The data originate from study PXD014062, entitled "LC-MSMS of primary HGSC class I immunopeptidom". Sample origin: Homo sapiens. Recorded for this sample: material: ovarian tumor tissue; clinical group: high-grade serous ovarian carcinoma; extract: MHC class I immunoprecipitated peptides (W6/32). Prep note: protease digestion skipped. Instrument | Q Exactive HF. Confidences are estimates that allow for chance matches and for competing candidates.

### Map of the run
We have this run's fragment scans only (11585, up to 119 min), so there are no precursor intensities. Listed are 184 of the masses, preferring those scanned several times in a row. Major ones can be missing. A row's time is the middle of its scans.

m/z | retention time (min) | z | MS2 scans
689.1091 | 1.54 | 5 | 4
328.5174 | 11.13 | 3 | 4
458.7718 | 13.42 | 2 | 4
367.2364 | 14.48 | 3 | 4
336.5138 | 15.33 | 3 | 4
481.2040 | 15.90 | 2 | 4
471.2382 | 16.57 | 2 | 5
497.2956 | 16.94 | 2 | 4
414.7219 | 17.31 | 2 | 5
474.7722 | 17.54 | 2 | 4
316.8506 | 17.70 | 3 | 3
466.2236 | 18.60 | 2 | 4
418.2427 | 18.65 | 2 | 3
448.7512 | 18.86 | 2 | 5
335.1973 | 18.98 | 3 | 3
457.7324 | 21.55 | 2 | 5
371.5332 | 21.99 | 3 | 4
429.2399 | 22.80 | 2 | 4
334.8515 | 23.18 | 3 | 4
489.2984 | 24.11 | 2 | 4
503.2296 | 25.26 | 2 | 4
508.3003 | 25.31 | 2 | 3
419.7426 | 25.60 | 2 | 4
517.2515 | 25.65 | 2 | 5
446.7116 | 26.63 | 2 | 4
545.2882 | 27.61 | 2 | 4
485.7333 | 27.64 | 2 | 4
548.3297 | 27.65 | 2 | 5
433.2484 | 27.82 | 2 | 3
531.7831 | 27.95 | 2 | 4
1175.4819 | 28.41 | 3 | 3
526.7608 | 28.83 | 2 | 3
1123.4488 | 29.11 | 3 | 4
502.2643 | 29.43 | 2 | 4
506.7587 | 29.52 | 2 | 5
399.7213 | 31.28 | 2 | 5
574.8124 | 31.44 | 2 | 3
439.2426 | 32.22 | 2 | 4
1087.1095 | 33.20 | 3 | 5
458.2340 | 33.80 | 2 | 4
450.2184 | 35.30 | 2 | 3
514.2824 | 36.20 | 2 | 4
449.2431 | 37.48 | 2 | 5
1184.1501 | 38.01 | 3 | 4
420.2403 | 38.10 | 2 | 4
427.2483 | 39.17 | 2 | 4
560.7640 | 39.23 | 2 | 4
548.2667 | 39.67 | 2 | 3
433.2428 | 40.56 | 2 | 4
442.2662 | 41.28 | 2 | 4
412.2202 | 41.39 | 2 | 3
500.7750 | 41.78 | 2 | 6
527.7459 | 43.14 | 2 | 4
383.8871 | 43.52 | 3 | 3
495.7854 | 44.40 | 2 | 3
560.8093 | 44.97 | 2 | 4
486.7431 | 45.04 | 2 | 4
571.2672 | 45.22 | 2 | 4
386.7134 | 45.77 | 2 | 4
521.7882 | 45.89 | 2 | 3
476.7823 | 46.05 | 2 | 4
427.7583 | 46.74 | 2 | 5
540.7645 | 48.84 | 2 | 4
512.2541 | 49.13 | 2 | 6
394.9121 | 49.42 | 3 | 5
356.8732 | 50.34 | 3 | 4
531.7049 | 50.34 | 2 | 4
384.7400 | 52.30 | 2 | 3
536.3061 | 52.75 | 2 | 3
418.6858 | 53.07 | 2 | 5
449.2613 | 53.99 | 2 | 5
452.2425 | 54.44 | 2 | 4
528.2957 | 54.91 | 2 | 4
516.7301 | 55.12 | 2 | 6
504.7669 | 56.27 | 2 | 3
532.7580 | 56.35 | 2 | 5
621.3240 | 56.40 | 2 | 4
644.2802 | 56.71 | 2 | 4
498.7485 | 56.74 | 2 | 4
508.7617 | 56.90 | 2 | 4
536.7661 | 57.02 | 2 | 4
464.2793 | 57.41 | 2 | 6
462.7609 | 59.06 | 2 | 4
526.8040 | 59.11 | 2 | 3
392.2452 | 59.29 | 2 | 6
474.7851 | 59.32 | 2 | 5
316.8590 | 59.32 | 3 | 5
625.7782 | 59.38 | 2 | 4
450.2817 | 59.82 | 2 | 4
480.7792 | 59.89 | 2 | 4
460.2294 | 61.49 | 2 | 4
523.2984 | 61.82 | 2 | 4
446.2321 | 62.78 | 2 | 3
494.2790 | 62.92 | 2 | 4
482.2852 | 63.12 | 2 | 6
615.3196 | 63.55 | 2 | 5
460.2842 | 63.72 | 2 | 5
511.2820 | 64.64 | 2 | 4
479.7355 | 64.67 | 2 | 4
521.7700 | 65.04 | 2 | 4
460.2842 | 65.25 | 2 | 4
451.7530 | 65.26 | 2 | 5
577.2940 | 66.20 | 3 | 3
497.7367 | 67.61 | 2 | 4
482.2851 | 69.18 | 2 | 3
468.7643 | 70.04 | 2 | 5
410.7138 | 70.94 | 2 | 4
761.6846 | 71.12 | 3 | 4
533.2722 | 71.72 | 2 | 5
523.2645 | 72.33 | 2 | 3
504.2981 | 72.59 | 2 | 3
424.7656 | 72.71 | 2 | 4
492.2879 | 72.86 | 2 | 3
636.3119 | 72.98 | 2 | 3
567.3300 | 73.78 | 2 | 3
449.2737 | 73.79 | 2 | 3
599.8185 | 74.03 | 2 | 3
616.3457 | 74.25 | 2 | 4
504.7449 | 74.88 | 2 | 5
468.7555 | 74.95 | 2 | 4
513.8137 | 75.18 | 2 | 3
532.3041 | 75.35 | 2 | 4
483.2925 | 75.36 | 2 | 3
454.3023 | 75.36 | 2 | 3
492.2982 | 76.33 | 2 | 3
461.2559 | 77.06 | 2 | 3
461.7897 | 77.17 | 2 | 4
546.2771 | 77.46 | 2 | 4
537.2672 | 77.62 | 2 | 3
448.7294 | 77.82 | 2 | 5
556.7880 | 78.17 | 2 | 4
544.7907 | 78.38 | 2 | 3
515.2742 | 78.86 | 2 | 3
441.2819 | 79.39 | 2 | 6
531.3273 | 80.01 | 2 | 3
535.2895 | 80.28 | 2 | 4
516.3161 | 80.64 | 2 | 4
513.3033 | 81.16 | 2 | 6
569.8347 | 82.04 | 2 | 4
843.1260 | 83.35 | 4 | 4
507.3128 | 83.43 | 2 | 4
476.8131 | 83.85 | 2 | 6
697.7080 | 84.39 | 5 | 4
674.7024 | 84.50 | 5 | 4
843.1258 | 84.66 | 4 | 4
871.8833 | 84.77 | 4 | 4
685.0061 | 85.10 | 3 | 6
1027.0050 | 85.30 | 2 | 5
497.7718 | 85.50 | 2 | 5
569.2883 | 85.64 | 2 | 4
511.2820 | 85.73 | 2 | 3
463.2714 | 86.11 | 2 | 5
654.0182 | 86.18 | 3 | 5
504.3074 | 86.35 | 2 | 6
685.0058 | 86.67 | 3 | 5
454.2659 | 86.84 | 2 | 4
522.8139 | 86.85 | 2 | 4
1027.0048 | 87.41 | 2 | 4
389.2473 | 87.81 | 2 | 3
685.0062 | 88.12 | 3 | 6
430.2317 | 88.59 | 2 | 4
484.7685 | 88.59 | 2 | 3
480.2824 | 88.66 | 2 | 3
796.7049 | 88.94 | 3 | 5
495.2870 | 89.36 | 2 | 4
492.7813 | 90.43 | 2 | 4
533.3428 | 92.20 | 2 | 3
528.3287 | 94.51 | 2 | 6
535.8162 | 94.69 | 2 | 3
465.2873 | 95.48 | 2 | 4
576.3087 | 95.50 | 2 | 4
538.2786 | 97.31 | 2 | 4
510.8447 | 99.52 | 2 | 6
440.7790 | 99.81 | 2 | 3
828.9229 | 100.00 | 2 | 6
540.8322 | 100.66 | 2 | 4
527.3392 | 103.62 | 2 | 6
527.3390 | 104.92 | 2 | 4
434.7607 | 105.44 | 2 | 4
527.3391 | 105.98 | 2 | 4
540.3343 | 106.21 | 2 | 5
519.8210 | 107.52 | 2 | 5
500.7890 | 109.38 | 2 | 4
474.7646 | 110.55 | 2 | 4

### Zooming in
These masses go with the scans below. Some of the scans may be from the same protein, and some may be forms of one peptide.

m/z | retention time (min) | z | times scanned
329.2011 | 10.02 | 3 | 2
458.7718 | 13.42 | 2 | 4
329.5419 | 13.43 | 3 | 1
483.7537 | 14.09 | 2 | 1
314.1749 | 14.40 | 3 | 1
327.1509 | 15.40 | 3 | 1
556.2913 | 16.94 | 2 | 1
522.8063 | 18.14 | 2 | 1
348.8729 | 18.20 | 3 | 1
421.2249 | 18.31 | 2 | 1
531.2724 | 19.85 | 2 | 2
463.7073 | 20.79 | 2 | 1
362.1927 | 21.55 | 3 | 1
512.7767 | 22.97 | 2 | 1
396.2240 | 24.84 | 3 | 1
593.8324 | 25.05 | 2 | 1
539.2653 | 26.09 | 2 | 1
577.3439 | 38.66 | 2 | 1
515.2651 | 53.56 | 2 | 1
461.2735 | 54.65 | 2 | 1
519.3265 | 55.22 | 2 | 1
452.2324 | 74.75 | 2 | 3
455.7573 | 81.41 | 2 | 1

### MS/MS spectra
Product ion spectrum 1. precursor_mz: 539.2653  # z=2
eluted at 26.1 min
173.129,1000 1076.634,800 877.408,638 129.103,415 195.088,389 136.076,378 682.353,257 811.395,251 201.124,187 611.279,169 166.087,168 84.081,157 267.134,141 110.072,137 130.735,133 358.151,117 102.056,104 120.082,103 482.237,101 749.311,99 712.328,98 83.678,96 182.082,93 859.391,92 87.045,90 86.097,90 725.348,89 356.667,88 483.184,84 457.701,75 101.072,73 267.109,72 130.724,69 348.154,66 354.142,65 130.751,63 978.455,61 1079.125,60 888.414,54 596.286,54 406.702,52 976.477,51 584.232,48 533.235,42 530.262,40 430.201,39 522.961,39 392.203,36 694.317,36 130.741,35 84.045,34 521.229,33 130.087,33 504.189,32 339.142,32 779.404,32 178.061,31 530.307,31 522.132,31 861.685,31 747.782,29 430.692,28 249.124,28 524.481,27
Proposed sequence: TVKSEHETF [0.99]
From: Signal-induced proliferation-associated 1-like protein 2 (SIPA1L2, Q9P2F8)
Annotation: 84.045 E-H2O immonium, 84.081 K-NH3 immonium, 102.056 E immonium, 110.072 H immonium, 120.082 F immonium, 166.087 y1, 173.129 a2, 201.124 b2, 249.124 y2-H2O, 267.109 int. EH, 267.134 y2, 354.142 int. SEH, 430.201 y7-H2O^2, 430.692 y7-NH3^2, 482.237 int. KSEH, 483.184 int. SEHE, 530.262 parent-H2O^2, 533.235 y4, 682.353 b6, 749.311 y6, 811.395 b7, 859.391 y7-H2O, 877.408 y7, 976.477 y8

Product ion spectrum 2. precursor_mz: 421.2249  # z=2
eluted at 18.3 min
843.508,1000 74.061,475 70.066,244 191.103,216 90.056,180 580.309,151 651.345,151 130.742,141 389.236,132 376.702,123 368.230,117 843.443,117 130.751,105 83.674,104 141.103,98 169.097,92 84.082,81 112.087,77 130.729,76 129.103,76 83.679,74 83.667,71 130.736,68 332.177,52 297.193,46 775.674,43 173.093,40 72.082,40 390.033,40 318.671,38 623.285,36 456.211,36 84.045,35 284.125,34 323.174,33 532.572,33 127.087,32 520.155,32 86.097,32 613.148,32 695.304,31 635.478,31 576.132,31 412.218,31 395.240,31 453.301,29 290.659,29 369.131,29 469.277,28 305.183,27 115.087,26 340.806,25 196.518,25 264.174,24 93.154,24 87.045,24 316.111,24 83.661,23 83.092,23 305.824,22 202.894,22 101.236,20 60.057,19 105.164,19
Proposed sequence: APKAPDATA [0.99]
From: Alpha-mannosidase 2C1 (MAN2C1, Q9NTJ4)
Annotation: 70.066 P immonium, 74.061 T immonium, 84.082 K-NH3 immonium, 90.056 y1, 141.103 a2, 169.097 b2, 173.093 y2-H2O, 191.103 y2, 284.125 int. APD, 290.659 b6^2, 297.193 b3, 368.230 b4, 376.702 b8^2, 412.218 parent-H2O^2, 456.211 y5-H2O, 580.309 b6, 651.345 b7

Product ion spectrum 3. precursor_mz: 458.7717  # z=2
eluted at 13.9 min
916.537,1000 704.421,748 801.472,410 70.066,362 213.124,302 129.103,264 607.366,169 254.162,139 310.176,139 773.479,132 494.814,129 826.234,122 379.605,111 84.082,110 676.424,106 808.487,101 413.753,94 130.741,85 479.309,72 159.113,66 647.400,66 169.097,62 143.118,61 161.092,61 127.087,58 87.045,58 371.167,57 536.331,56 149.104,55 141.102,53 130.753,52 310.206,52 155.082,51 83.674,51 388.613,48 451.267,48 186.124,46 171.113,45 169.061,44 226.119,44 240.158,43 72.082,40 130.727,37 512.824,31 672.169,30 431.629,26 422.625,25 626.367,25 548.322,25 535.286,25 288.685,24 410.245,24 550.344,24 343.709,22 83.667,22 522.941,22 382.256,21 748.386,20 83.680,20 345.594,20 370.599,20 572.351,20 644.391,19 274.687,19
Proposed sequence: RPKPAGPPP [0.80] / PRKPPQPP [0.20]
Different peptides fit this precursor.
From: Caskin-2 (CASKIN2, Q8WXE0), if the peptide is right
Annotation, assuming the first: 70.066 P immonium, 84.082 K-NH3 immonium, 213.124 y2, 226.119 int. PAG, 240.158 b4^2, 254.162 b2, 310.176 y3, 343.709 b7-H2O^2, 382.256 b3, 451.267 int. PKPAG, 479.309 b4, 535.286 y6, 548.322 int. PKPAGP, 550.344 b5, 607.366 b6, 676.424 a7, 704.421 b7, 773.479 a8, 801.472 b8, 916.537 parent

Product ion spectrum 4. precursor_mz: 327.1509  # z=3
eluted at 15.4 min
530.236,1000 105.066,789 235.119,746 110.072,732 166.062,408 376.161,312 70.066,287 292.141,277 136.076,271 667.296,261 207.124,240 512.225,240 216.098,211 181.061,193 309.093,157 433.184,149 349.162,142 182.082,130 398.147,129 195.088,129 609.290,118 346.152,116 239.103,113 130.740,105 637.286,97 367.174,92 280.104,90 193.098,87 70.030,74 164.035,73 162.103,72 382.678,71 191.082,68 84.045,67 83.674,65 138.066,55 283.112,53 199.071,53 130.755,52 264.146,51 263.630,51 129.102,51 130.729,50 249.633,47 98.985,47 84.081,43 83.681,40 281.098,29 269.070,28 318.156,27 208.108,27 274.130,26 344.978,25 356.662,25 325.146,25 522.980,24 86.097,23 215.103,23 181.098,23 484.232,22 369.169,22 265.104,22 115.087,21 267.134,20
Proposed sequence: SQPHPGHGY [0.99]
From: ETS translocation variant 4 (ETV4, P43268)
Annotation: 70.066 P immonium, 84.045 Q-NH3 immonium, 110.072 H immonium, 136.076 Y immonium, 182.082 y1, 199.071 b2-NH3, 216.098 b2, 239.103 y2, 292.141 int. HPG, 349.162 int. PGHG, 376.161 y3, 382.678 y7^2, 433.184 y4, 530.236 y5, 667.296 y6

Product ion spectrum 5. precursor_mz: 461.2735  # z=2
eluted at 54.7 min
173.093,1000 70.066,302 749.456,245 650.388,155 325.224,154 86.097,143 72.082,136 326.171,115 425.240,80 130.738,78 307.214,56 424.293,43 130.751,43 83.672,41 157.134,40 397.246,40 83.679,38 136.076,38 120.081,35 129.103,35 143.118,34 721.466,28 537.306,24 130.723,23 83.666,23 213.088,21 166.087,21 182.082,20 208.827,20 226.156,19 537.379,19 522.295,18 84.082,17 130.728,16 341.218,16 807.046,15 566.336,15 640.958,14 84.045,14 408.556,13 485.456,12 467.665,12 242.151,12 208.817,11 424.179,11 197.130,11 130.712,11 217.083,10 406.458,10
Proposed sequence: KPVPDLVPG [0.99]
From: Fibrinogen alpha chain (FGA, P02671)
Annotation: 70.066 P immonium, 72.082 V immonium, 84.082 K-NH3 immonium, 86.097 L/I immonium, 173.093 y2, 197.130 int. PV, 213.088 int. PD, 226.156 b2, 307.214 b3-H2O, 325.224 b3, 326.171 int. PDL, 425.240 int. VPDL, 522.295 int. PVPDL, 537.306 b5, 650.388 b6, 721.466 a7, 749.456 b7

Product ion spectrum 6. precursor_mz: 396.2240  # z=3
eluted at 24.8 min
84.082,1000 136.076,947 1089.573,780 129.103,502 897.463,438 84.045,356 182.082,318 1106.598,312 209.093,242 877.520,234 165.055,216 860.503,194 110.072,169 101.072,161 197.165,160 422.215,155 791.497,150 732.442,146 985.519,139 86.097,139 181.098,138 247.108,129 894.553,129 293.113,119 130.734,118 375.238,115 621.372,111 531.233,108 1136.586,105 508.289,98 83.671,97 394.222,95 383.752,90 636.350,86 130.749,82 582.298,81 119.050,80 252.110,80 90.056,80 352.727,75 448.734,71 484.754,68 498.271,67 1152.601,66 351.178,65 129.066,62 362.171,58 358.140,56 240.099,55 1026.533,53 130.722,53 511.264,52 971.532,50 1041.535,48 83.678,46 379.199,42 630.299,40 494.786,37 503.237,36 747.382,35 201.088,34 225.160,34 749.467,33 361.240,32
Proposed sequence: KIKELHQQY [0.90]
From: Lysine-specific histone demethylase 1A (KDM1A, O60341)
Annotation: 84.045 E-H2O immonium, 84.082 K-NH3 immonium, 86.097 L/I immonium, 101.072 Q immonium, 110.072 H immonium, 136.076 Y immonium, 182.082 y1, 225.160 b2-NH3, 293.113 y2-NH3, 375.238 b6^2, 494.786 b8-NH3^2, 508.289 int. KELH, 732.442 b6-NH3, 749.467 b6, 860.503 b7-NH3, 877.520 b7, 1041.535 y8-NH3

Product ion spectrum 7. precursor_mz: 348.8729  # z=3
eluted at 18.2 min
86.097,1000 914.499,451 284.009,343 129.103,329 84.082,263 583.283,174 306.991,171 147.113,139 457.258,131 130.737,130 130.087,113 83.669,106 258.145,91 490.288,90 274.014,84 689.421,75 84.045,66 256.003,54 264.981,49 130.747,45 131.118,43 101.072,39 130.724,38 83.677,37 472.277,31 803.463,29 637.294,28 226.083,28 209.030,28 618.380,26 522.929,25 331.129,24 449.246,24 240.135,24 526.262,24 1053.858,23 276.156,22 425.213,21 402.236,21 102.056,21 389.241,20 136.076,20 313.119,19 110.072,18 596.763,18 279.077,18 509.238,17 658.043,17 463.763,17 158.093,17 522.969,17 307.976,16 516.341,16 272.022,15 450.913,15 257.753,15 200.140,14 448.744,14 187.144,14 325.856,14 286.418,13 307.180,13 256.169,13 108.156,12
Proposed sequence: IQNAKTLEK [0.99]
From: Probable E3 ubiquitin-protein ligase DTX3 (DTX3, Q8N9I9)
Annotation: 84.045 E-H2O immonium, 84.082 K-NH3 immonium, 86.097 L/I immonium, 101.072 Q immonium, 102.056 E immonium, 129.103 y1-H2O, 130.087 y1-NH3, 147.113 y1, 200.140 int. AK, 258.145 y2-H2O, 276.156 y2, 389.241 y3, 402.236 y7^2, 457.258 y8-H2O^2, 472.277 y4-H2O, 490.288 y4, 618.380 y5, 689.421 y6, 803.463 y7, 914.499 y8-NH3

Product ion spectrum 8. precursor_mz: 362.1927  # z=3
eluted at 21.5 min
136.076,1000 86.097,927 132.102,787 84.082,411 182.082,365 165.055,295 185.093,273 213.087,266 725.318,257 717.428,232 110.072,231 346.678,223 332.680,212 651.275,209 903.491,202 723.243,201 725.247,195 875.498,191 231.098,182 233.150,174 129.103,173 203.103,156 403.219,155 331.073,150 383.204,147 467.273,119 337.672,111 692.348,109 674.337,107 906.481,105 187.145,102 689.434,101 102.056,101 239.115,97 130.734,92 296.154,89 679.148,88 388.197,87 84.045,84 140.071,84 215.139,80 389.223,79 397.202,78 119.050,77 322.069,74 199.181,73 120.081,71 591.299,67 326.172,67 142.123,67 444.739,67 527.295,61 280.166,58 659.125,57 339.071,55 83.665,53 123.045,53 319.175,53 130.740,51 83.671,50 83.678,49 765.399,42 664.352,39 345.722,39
Proposed sequence: unidentified

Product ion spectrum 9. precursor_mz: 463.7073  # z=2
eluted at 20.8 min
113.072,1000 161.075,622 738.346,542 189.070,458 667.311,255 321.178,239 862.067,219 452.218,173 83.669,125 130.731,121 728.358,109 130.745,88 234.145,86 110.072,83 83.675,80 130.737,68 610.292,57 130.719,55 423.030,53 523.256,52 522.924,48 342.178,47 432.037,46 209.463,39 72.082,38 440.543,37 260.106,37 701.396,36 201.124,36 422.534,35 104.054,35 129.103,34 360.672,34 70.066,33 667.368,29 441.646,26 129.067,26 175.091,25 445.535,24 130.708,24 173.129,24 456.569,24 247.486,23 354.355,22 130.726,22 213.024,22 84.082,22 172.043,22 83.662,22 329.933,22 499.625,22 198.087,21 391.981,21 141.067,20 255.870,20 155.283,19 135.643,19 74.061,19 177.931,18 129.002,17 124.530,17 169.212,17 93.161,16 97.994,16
Proposed sequence: GMAGSAMSSK [0.99]
From: Protein Wnt-5a (WNT5A, P41221)
Annotation: 84.082 K-NH3 immonium, 104.054 M immonium, 129.067 int. AG, 129.103 y1-H2O, 161.075 a2, 189.070 b2, 234.145 y2, 260.106 b3, 321.178 y3, 360.672 y8-H2O^2, 452.218 y4, 523.256 y5, 610.292 y6, 667.311 y7, 738.346 y8

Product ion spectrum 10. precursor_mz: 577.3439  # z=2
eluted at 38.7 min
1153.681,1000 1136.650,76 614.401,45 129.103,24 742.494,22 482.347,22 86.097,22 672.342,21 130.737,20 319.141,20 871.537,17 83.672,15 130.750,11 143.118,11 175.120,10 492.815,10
Proposed sequence: RVLLPTGNQR [0.60]
From: Smoothelin (SMTN, P53814), if the peptide is right
Annotation: 86.097 L/I immonium, 175.120 y1, 482.347 b4, 672.342 y6, 1153.681 parent

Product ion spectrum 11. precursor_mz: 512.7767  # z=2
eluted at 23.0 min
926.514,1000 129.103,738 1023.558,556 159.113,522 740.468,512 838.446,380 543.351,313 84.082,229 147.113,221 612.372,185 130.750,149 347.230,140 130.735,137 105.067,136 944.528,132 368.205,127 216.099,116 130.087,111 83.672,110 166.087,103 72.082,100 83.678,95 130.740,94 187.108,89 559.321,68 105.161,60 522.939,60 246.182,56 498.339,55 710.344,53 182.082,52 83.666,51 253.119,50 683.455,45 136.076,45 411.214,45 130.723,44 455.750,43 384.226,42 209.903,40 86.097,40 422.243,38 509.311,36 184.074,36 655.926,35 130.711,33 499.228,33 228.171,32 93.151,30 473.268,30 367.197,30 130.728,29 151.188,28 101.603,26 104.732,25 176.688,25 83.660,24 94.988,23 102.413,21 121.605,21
Proposed sequence: no confident match

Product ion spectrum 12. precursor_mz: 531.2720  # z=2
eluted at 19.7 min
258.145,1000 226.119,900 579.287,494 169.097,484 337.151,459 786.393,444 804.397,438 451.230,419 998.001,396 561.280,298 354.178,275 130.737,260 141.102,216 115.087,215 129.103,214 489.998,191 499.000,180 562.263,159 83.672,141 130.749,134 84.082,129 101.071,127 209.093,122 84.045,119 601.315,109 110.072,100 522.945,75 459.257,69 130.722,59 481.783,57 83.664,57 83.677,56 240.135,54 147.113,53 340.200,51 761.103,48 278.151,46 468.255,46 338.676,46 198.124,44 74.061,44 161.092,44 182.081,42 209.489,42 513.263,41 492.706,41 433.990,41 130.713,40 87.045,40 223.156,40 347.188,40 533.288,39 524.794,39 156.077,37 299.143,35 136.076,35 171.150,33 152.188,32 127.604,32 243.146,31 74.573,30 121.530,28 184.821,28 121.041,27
Proposed sequence: QPQPQPQPAA [0.99]
From: Protein MMP24OS (MMP24OS, A0A0U1RRL7)
Annotation: 84.045 Q-NH3 immonium, 101.071 a1, 141.102 int. PA-CO, 161.092 y2, 169.097 int. PA, 198.124 a2, 209.093 b2-NH3, 226.119 b2, 240.135 y3-H2O, 258.145 y3, 337.151 b3-NH3, 354.178 b3, 451.230 b4, 561.280 b5-H2O, 562.263 b5-NH3, 579.287 b5, 786.393 b7-H2O, 804.397 b7

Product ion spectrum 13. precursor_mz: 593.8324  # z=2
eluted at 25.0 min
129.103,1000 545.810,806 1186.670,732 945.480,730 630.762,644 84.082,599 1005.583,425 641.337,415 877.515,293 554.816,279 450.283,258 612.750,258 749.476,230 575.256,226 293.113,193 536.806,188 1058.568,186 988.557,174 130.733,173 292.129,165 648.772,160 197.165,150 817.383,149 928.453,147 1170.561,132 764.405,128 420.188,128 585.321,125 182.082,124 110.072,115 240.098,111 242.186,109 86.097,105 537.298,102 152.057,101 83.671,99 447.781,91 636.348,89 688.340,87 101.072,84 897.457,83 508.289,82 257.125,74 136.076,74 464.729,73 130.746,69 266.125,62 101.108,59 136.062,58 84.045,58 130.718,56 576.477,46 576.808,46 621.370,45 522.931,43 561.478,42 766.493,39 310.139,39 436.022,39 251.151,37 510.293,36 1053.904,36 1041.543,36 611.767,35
Proposed sequence: KIKELHQQY [0.99]
From: Lysine-specific histone demethylase 1A (KDM1A, O60341)
Annotation: 84.045 E-H2O immonium, 84.082 K-NH3 immonium, 86.097 L/I immonium, 101.072 Q immonium, 101.108 a1, 110.072 H immonium, 136.076 Y immonium, 182.082 y1, 242.186 b2, 292.129 y2-H2O, 293.113 y2-NH3, 310.139 y2, 420.188 y3-H2O, 464.729 y7-NH3^2, 508.289 int. KELH, 575.256 y4, 585.321 parent-NH3^2, 688.340 y5, 817.383 y6, 928.453 y7-NH3, 945.480 y7, 988.557 b8-NH3, 1005.583 b8, 1041.543 y8-NH3, 1058.568 y8

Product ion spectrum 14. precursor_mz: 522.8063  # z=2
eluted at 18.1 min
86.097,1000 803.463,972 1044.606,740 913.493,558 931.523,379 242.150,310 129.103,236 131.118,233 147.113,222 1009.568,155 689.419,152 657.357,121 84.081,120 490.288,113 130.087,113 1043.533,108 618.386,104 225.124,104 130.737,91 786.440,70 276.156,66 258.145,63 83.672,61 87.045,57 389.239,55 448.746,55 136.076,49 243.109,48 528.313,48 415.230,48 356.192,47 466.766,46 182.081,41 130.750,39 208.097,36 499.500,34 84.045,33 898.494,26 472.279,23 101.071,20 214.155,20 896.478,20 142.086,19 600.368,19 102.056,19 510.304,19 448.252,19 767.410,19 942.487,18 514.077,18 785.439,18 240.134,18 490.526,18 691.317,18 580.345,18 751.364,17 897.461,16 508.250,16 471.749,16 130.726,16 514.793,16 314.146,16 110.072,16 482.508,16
Same neutral mass as scan 7, at another charge and at about the same time. The peaks in common include that scan's y1, y2, y3, y4, y5, y6 and y7.
Proposed sequence: IQNAKTLEK [0.99]
From: Probable E3 ubiquitin-protein ligase DTX3 (DTX3, Q8N9I9)
Annotation: 84.045 E-H2O immonium, 84.081 K-NH3 immonium, 86.097 L/I immonium, 101.071 Q immonium, 102.056 E immonium, 129.103 y1-H2O, 130.087 y1-NH3, 147.113 y1, 214.155 a2, 225.124 b2-NH3, 242.150 b2, 243.109 int. QN, 258.145 y2-H2O, 276.156 y2, 314.146 int. QNA, 356.192 b3, 389.239 y3, 415.230 int. NAKT, 472.279 y4-H2O, 490.288 y4, 600.368 y5-H2O, 618.386 y5, 689.419 y6, 786.440 y7-NH3, 803.463 y7, 898.494 b8, 931.523 y8, 1044.606 parent

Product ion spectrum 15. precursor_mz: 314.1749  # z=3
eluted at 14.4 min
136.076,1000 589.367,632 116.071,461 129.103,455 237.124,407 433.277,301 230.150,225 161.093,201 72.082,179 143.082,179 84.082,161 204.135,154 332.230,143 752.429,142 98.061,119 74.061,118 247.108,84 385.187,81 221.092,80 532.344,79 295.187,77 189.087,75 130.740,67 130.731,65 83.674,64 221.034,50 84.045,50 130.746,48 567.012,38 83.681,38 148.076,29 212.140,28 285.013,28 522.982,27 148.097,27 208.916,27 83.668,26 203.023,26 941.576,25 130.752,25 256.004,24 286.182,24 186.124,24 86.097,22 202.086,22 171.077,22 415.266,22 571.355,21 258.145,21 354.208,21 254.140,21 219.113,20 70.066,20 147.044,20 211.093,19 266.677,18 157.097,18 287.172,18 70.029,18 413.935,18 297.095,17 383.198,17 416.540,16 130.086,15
Proposed sequence: STYGVTKGK [0.99]
From: Heterogeneous nuclear ribonucleoprotein U-like protein 2 (HNRNPUL2, Q1KMD3)
Annotation: 72.082 V immonium, 74.061 y1^2, 84.082 K-NH3 immonium, 129.103 y1-H2O, 130.086 y1-NH3, 136.076 Y immonium, 157.097 int. GV, 161.093 a2, 171.077 b2-H2O, 186.124 y2-H2O, 189.087 b2, 204.135 y2, 212.140 int. TK-H2O, 221.092 int. YG, 230.150 int. TK, 258.145 int. GVT, 266.677 y5^2, 286.182 y6-H2O^2, 287.172 int. TKG, 295.187 y6^2, 332.230 y3, 415.266 y4-H2O, 433.277 y4, 532.344 y5, 571.355 y6-H2O, 589.367 y6, 752.429 y7

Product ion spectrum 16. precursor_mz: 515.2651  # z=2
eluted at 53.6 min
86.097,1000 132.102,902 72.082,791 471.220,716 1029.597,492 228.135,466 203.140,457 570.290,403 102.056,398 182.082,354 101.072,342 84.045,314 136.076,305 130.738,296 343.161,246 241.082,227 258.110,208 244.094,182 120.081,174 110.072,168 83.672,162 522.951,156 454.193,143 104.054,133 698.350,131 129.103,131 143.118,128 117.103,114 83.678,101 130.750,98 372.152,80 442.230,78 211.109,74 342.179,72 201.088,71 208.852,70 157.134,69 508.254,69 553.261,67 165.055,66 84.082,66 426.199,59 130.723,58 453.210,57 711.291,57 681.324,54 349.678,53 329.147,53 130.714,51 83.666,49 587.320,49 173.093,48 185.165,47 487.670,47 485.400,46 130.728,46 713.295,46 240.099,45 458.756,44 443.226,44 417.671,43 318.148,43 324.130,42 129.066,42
Proposed sequence: VQNEVQEAL [0.99]
From: Nucleoprotein TPR (TPR, P12270)
Annotation: 72.082 V immonium, 84.045 E-H2O immonium, 86.097 L/I immonium, 101.072 Q immonium, 102.056 E immonium, 132.102 y1, 173.093 int. EA-CO, 201.088 int. EA, 203.140 y2, 211.109 b2-NH3, 228.135 b2, 240.099 int. QE-H2O, 244.094 int. NE, 258.110 int. QE, 329.147 int. QEA, 342.179 b3, 343.161 int. NEV, 372.152 int. QNE, 442.230 y4-H2O, 443.226 a4, 453.210 b4-H2O, 454.193 b4-NH3, 471.220 b4, 553.261 b5-NH3, 570.290 b5, 681.324 b6-NH3, 698.350 b6

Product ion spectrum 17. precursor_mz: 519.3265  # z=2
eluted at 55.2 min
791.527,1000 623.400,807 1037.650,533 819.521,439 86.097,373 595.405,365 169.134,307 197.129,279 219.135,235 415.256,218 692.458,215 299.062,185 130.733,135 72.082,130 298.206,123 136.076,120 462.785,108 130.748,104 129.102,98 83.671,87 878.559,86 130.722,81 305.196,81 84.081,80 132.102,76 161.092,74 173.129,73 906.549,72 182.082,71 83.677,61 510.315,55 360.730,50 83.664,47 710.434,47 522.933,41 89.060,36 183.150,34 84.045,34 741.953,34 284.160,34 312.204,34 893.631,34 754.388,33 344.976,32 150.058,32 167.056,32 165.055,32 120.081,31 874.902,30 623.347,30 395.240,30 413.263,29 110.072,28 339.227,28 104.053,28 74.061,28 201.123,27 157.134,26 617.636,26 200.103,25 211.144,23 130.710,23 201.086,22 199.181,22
Proposed sequence: RQKPIPVSL [0.99]
From: Centrosomal protein of 112 kDa (CEP112, Q8N8E3)
Annotation: 72.082 V immonium, 84.045 Q-NH3 immonium, 84.081 K-NH3 immonium, 86.097 L/I immonium, 132.102 y1, 201.123 y2-H2O, 219.135 y2, 284.160 int. PVS, 312.204 b5^2, 360.730 b6^2, 413.263 b3, 415.256 y4, 510.315 b4, 595.405 a5, 623.400 b5, 791.527 a7, 819.521 b7, 878.559 a8, 906.549 b8, 1037.650 parent

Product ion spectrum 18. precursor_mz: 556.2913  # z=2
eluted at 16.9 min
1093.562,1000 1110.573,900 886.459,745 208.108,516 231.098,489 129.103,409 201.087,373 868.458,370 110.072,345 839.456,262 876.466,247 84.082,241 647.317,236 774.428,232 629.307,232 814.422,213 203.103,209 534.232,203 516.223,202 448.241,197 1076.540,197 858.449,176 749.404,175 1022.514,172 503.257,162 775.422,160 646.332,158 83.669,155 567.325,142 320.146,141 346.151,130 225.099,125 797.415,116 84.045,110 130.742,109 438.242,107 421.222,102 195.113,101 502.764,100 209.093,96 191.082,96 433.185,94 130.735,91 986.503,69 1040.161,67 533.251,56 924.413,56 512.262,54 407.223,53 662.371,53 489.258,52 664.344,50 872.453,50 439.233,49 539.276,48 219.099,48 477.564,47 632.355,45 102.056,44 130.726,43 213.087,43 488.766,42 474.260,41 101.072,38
Proposed sequence: QPHSTIKTEA [0.99]
From: Beta-galactosidase (GLB1, P16278)
Annotation: 84.045 E-H2O immonium, 84.082 K-NH3 immonium, 101.072 a1, 102.056 E immonium, 110.072 H immonium, 201.087 y2-H2O, 203.103 int. TE-CO, 208.108 b2-H2O, 209.093 b2-NH3, 213.087 int. TE-H2O, 219.099 y2, 225.099 int. HS, 231.098 int. TE, 320.146 y3, 346.151 b3-NH3, 433.185 b4-NH3, 438.242 b8-H2O^2, 439.233 int. HSTI, 448.241 y4, 502.764 b9-H2O^2, 503.257 b9-NH3^2, 533.251 b5-H2O, 534.232 b5-NH3, 646.332 b6-H2O, 647.317 b6-NH3, 662.371 y6, 664.344 b6, 749.404 y7, 774.428 b7-H2O, 775.422 b7-NH3, 868.458 y8-H2O, 876.466 b8-NH3, 886.459 y8, 1022.514 b9

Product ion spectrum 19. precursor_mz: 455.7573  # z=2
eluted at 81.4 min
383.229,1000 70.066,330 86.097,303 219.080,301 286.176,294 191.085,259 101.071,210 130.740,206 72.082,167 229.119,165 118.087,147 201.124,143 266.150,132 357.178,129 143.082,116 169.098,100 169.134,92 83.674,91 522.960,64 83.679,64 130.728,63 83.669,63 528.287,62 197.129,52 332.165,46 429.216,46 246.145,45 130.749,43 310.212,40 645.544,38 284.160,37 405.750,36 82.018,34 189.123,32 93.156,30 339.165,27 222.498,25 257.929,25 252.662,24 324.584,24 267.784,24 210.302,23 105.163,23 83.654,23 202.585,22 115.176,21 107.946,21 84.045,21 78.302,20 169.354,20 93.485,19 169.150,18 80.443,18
Proposed sequence: SMLPVPPAV [0.99]
From: E3 ubiquitin-protein ligase RNF38 (RNF38, Q9H0F5)
Annotation: 70.066 P immonium, 72.082 V immonium, 86.097 L/I immonium, 118.087 y1, 169.098 int. PA, 169.134 int. PV-CO, 189.123 y2, 191.085 a2, 197.129 int. PV, 219.080 b2, 266.150 int. PPA, 286.176 y3, 310.212 int. LPV, 332.165 b3, 383.229 y4, 429.216 b4, 528.287 b5

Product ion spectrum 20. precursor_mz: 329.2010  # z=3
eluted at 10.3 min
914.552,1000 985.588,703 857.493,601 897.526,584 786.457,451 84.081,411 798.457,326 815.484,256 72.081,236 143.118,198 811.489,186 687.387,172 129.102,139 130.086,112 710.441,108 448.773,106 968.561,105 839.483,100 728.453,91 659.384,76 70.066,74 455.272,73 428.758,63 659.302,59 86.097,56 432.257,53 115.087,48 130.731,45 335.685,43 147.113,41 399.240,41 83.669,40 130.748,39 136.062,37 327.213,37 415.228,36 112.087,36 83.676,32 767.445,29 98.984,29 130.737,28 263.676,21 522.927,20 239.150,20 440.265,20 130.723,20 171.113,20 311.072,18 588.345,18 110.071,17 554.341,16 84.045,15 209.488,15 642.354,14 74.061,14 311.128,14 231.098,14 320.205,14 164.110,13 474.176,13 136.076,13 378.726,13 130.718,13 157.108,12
Proposed sequence: AVRAGVREK [0.98]
From: Bystin (BYSL, Q13895)
Annotation: 72.081 V immonium, 74.061 y1^2, 84.045 E-H2O immonium, 84.081 K-NH3 immonium, 112.087 R-NH3 immonium, 129.102 y1-H2O, 130.086 y1-NH3, 143.118 a2, 147.113 y1, 164.110 b3^2, 171.113 b2, 327.213 b3, 399.240 y7-H2O^2, 415.228 y3-NH3, 432.257 y3, 448.773 y8-H2O^2, 455.272 b5, 554.341 b6, 588.345 y5, 642.354 y6-NH3, 659.384 y6, 710.441 b7, 798.457 y7-NH3, 811.489 a8, 815.484 y7, 839.483 b8, 897.526 y8-NH3, 914.552 y8, 985.588 parent

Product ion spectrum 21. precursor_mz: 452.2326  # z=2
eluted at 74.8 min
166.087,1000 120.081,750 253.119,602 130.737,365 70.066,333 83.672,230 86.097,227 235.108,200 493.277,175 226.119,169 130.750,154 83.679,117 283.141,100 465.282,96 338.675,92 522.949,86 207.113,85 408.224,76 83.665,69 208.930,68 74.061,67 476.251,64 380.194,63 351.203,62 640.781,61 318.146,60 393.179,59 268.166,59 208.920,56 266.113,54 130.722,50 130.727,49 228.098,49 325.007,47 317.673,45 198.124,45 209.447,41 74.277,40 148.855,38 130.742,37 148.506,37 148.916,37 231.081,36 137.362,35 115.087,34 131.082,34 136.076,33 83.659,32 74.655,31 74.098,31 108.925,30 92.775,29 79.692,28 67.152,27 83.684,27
Proposed sequence: PQGPLGTSF [0.99]
From: Thioredoxin-interacting protein (TXNIP, Q9H3M7)
Annotation: 70.066 P immonium, 74.061 T immonium, 86.097 L/I immonium, 120.081 F immonium, 166.087 y1, 198.124 a2, 226.119 b2, 235.108 y2-H2O, 253.119 y2, 266.113 b3-NH3, 268.166 int. GPL, 283.141 b3, 380.194 b4, 393.179 y4-H2O, 465.282 a5, 476.251 b5-NH3, 493.277 b5

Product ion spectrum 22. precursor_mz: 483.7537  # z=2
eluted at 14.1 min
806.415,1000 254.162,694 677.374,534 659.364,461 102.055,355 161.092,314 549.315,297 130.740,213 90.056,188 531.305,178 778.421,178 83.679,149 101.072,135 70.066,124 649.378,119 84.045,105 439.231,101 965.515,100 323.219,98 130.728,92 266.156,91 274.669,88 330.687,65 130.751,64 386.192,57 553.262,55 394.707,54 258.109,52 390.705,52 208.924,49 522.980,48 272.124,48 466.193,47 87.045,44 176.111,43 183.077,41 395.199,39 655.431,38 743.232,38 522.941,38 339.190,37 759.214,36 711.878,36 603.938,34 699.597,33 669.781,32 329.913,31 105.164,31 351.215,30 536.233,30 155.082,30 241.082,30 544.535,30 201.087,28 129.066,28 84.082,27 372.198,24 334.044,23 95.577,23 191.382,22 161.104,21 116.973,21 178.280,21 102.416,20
Proposed sequence: RPPPTQEAA [0.99]
From: Phenylalanine--tRNA ligase alpha subunit (FARSA, Q9Y285)
Annotation: 70.066 P immonium, 84.045 E-H2O immonium, 90.056 y1, 101.072 Q immonium, 102.055 E immonium, 161.092 y2, 183.077 int. EA-H2O, 201.087 int. EA, 254.162 b2, 258.109 int. QE, 266.156 b5-H2O^2, 272.124 y3-H2O, 323.219 a3, 339.190 b6^2, 351.215 b3, 394.707 b7-H2O^2, 395.199 b7-NH3^2, 439.231 b8^2, 531.305 b5-H2O, 549.315 b5, 553.262 int. PPTQE, 649.378 a6, 659.364 b6-H2O, 677.374 b6, 778.421 a7, 806.415 b7

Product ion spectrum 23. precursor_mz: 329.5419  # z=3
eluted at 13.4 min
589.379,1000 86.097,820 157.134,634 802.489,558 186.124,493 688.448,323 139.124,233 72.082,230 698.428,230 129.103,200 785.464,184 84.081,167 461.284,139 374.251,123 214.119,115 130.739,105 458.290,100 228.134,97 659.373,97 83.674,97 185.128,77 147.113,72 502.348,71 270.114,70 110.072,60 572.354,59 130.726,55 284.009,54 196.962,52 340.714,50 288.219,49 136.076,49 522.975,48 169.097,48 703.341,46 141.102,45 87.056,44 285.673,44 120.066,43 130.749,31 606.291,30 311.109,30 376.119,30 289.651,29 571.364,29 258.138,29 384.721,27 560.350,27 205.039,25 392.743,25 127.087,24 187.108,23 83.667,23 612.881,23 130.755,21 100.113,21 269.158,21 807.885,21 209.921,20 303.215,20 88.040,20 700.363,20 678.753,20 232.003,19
Proposed sequence: AINVSKARK [0.99]
From: Glutathione S-transferase 3, mitochondrial (MGST3, O14880)
Annotation: 72.082 V immonium, 84.081 K-NH3 immonium, 86.097 L/I immonium, 87.056 N immonium, 129.103 y1-H2O, 147.113 y1, 157.134 a2, 169.097 int. VS-H2O, 185.128 b2, 186.124 int. NV-CO, 187.108 int. VS, 214.119 int. NV, 228.134 int. IN, 303.215 y2, 374.251 y3, 392.743 y7-H2O^2, 458.290 y8^2, 502.348 y4, 571.364 y5-H2O, 572.354 y5-NH3, 589.379 y5, 688.448 y6, 785.464 y7-NH3, 802.489 y7

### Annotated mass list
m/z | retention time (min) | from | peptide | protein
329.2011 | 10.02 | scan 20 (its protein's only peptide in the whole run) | AVRAGVREK | BYSL (rests on one peptide)
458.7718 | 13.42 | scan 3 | RPKPAGPPP (uncertain) | CASKIN2, if the peptide is right
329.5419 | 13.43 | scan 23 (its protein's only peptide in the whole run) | AINVSKARK | MGST3 (rests on one peptide)
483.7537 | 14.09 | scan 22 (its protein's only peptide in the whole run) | RPPPTQEAA | FARSA (rests on one peptide)
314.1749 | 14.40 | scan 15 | STYGVTKGK | HNRNPUL2
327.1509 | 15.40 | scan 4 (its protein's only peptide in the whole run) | SQPHPGHGY | ETV4 (rests on one peptide)
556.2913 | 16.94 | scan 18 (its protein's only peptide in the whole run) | QPHSTIKTEA | GLB1 (rests on one peptide)
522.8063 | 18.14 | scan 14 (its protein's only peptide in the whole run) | IQNAKTLEK | DTX3 (rests on one peptide)
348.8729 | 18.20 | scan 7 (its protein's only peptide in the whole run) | IQNAKTLEK | DTX3 (rests on one peptide)
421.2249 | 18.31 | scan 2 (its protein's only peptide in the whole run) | APKAPDATA | MAN2C1 (rests on one peptide)
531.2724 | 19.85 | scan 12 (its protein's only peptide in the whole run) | QPQPQPQPAA | MMP24OS (rests on one peptide)
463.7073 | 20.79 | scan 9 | GMAGSAMSSK | WNT5A
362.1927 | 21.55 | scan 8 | unknown | -
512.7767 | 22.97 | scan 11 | unknown | -
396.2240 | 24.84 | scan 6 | KIKELHQQY | KDM1A
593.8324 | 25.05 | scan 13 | KIKELHQQY | KDM1A
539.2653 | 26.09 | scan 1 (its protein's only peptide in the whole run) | TVKSEHETF | SIPA1L2 (rests on one peptide)
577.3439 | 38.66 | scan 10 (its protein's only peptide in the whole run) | RVLLPTGNQR (uncertain) | SMTN, if the peptide is right (rests on one peptide)
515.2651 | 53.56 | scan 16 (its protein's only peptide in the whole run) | VQNEVQEAL | TPR (rests on one peptide)
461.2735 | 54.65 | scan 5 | KPVPDLVPG | FGA
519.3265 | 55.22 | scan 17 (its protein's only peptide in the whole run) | RQKPIPVSL | CEP112 (rests on one peptide)
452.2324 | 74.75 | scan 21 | PQGPLGTSF | TXNIP
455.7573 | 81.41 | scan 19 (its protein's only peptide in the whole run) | SMLPVPPAV | RNF38 (rests on one peptide)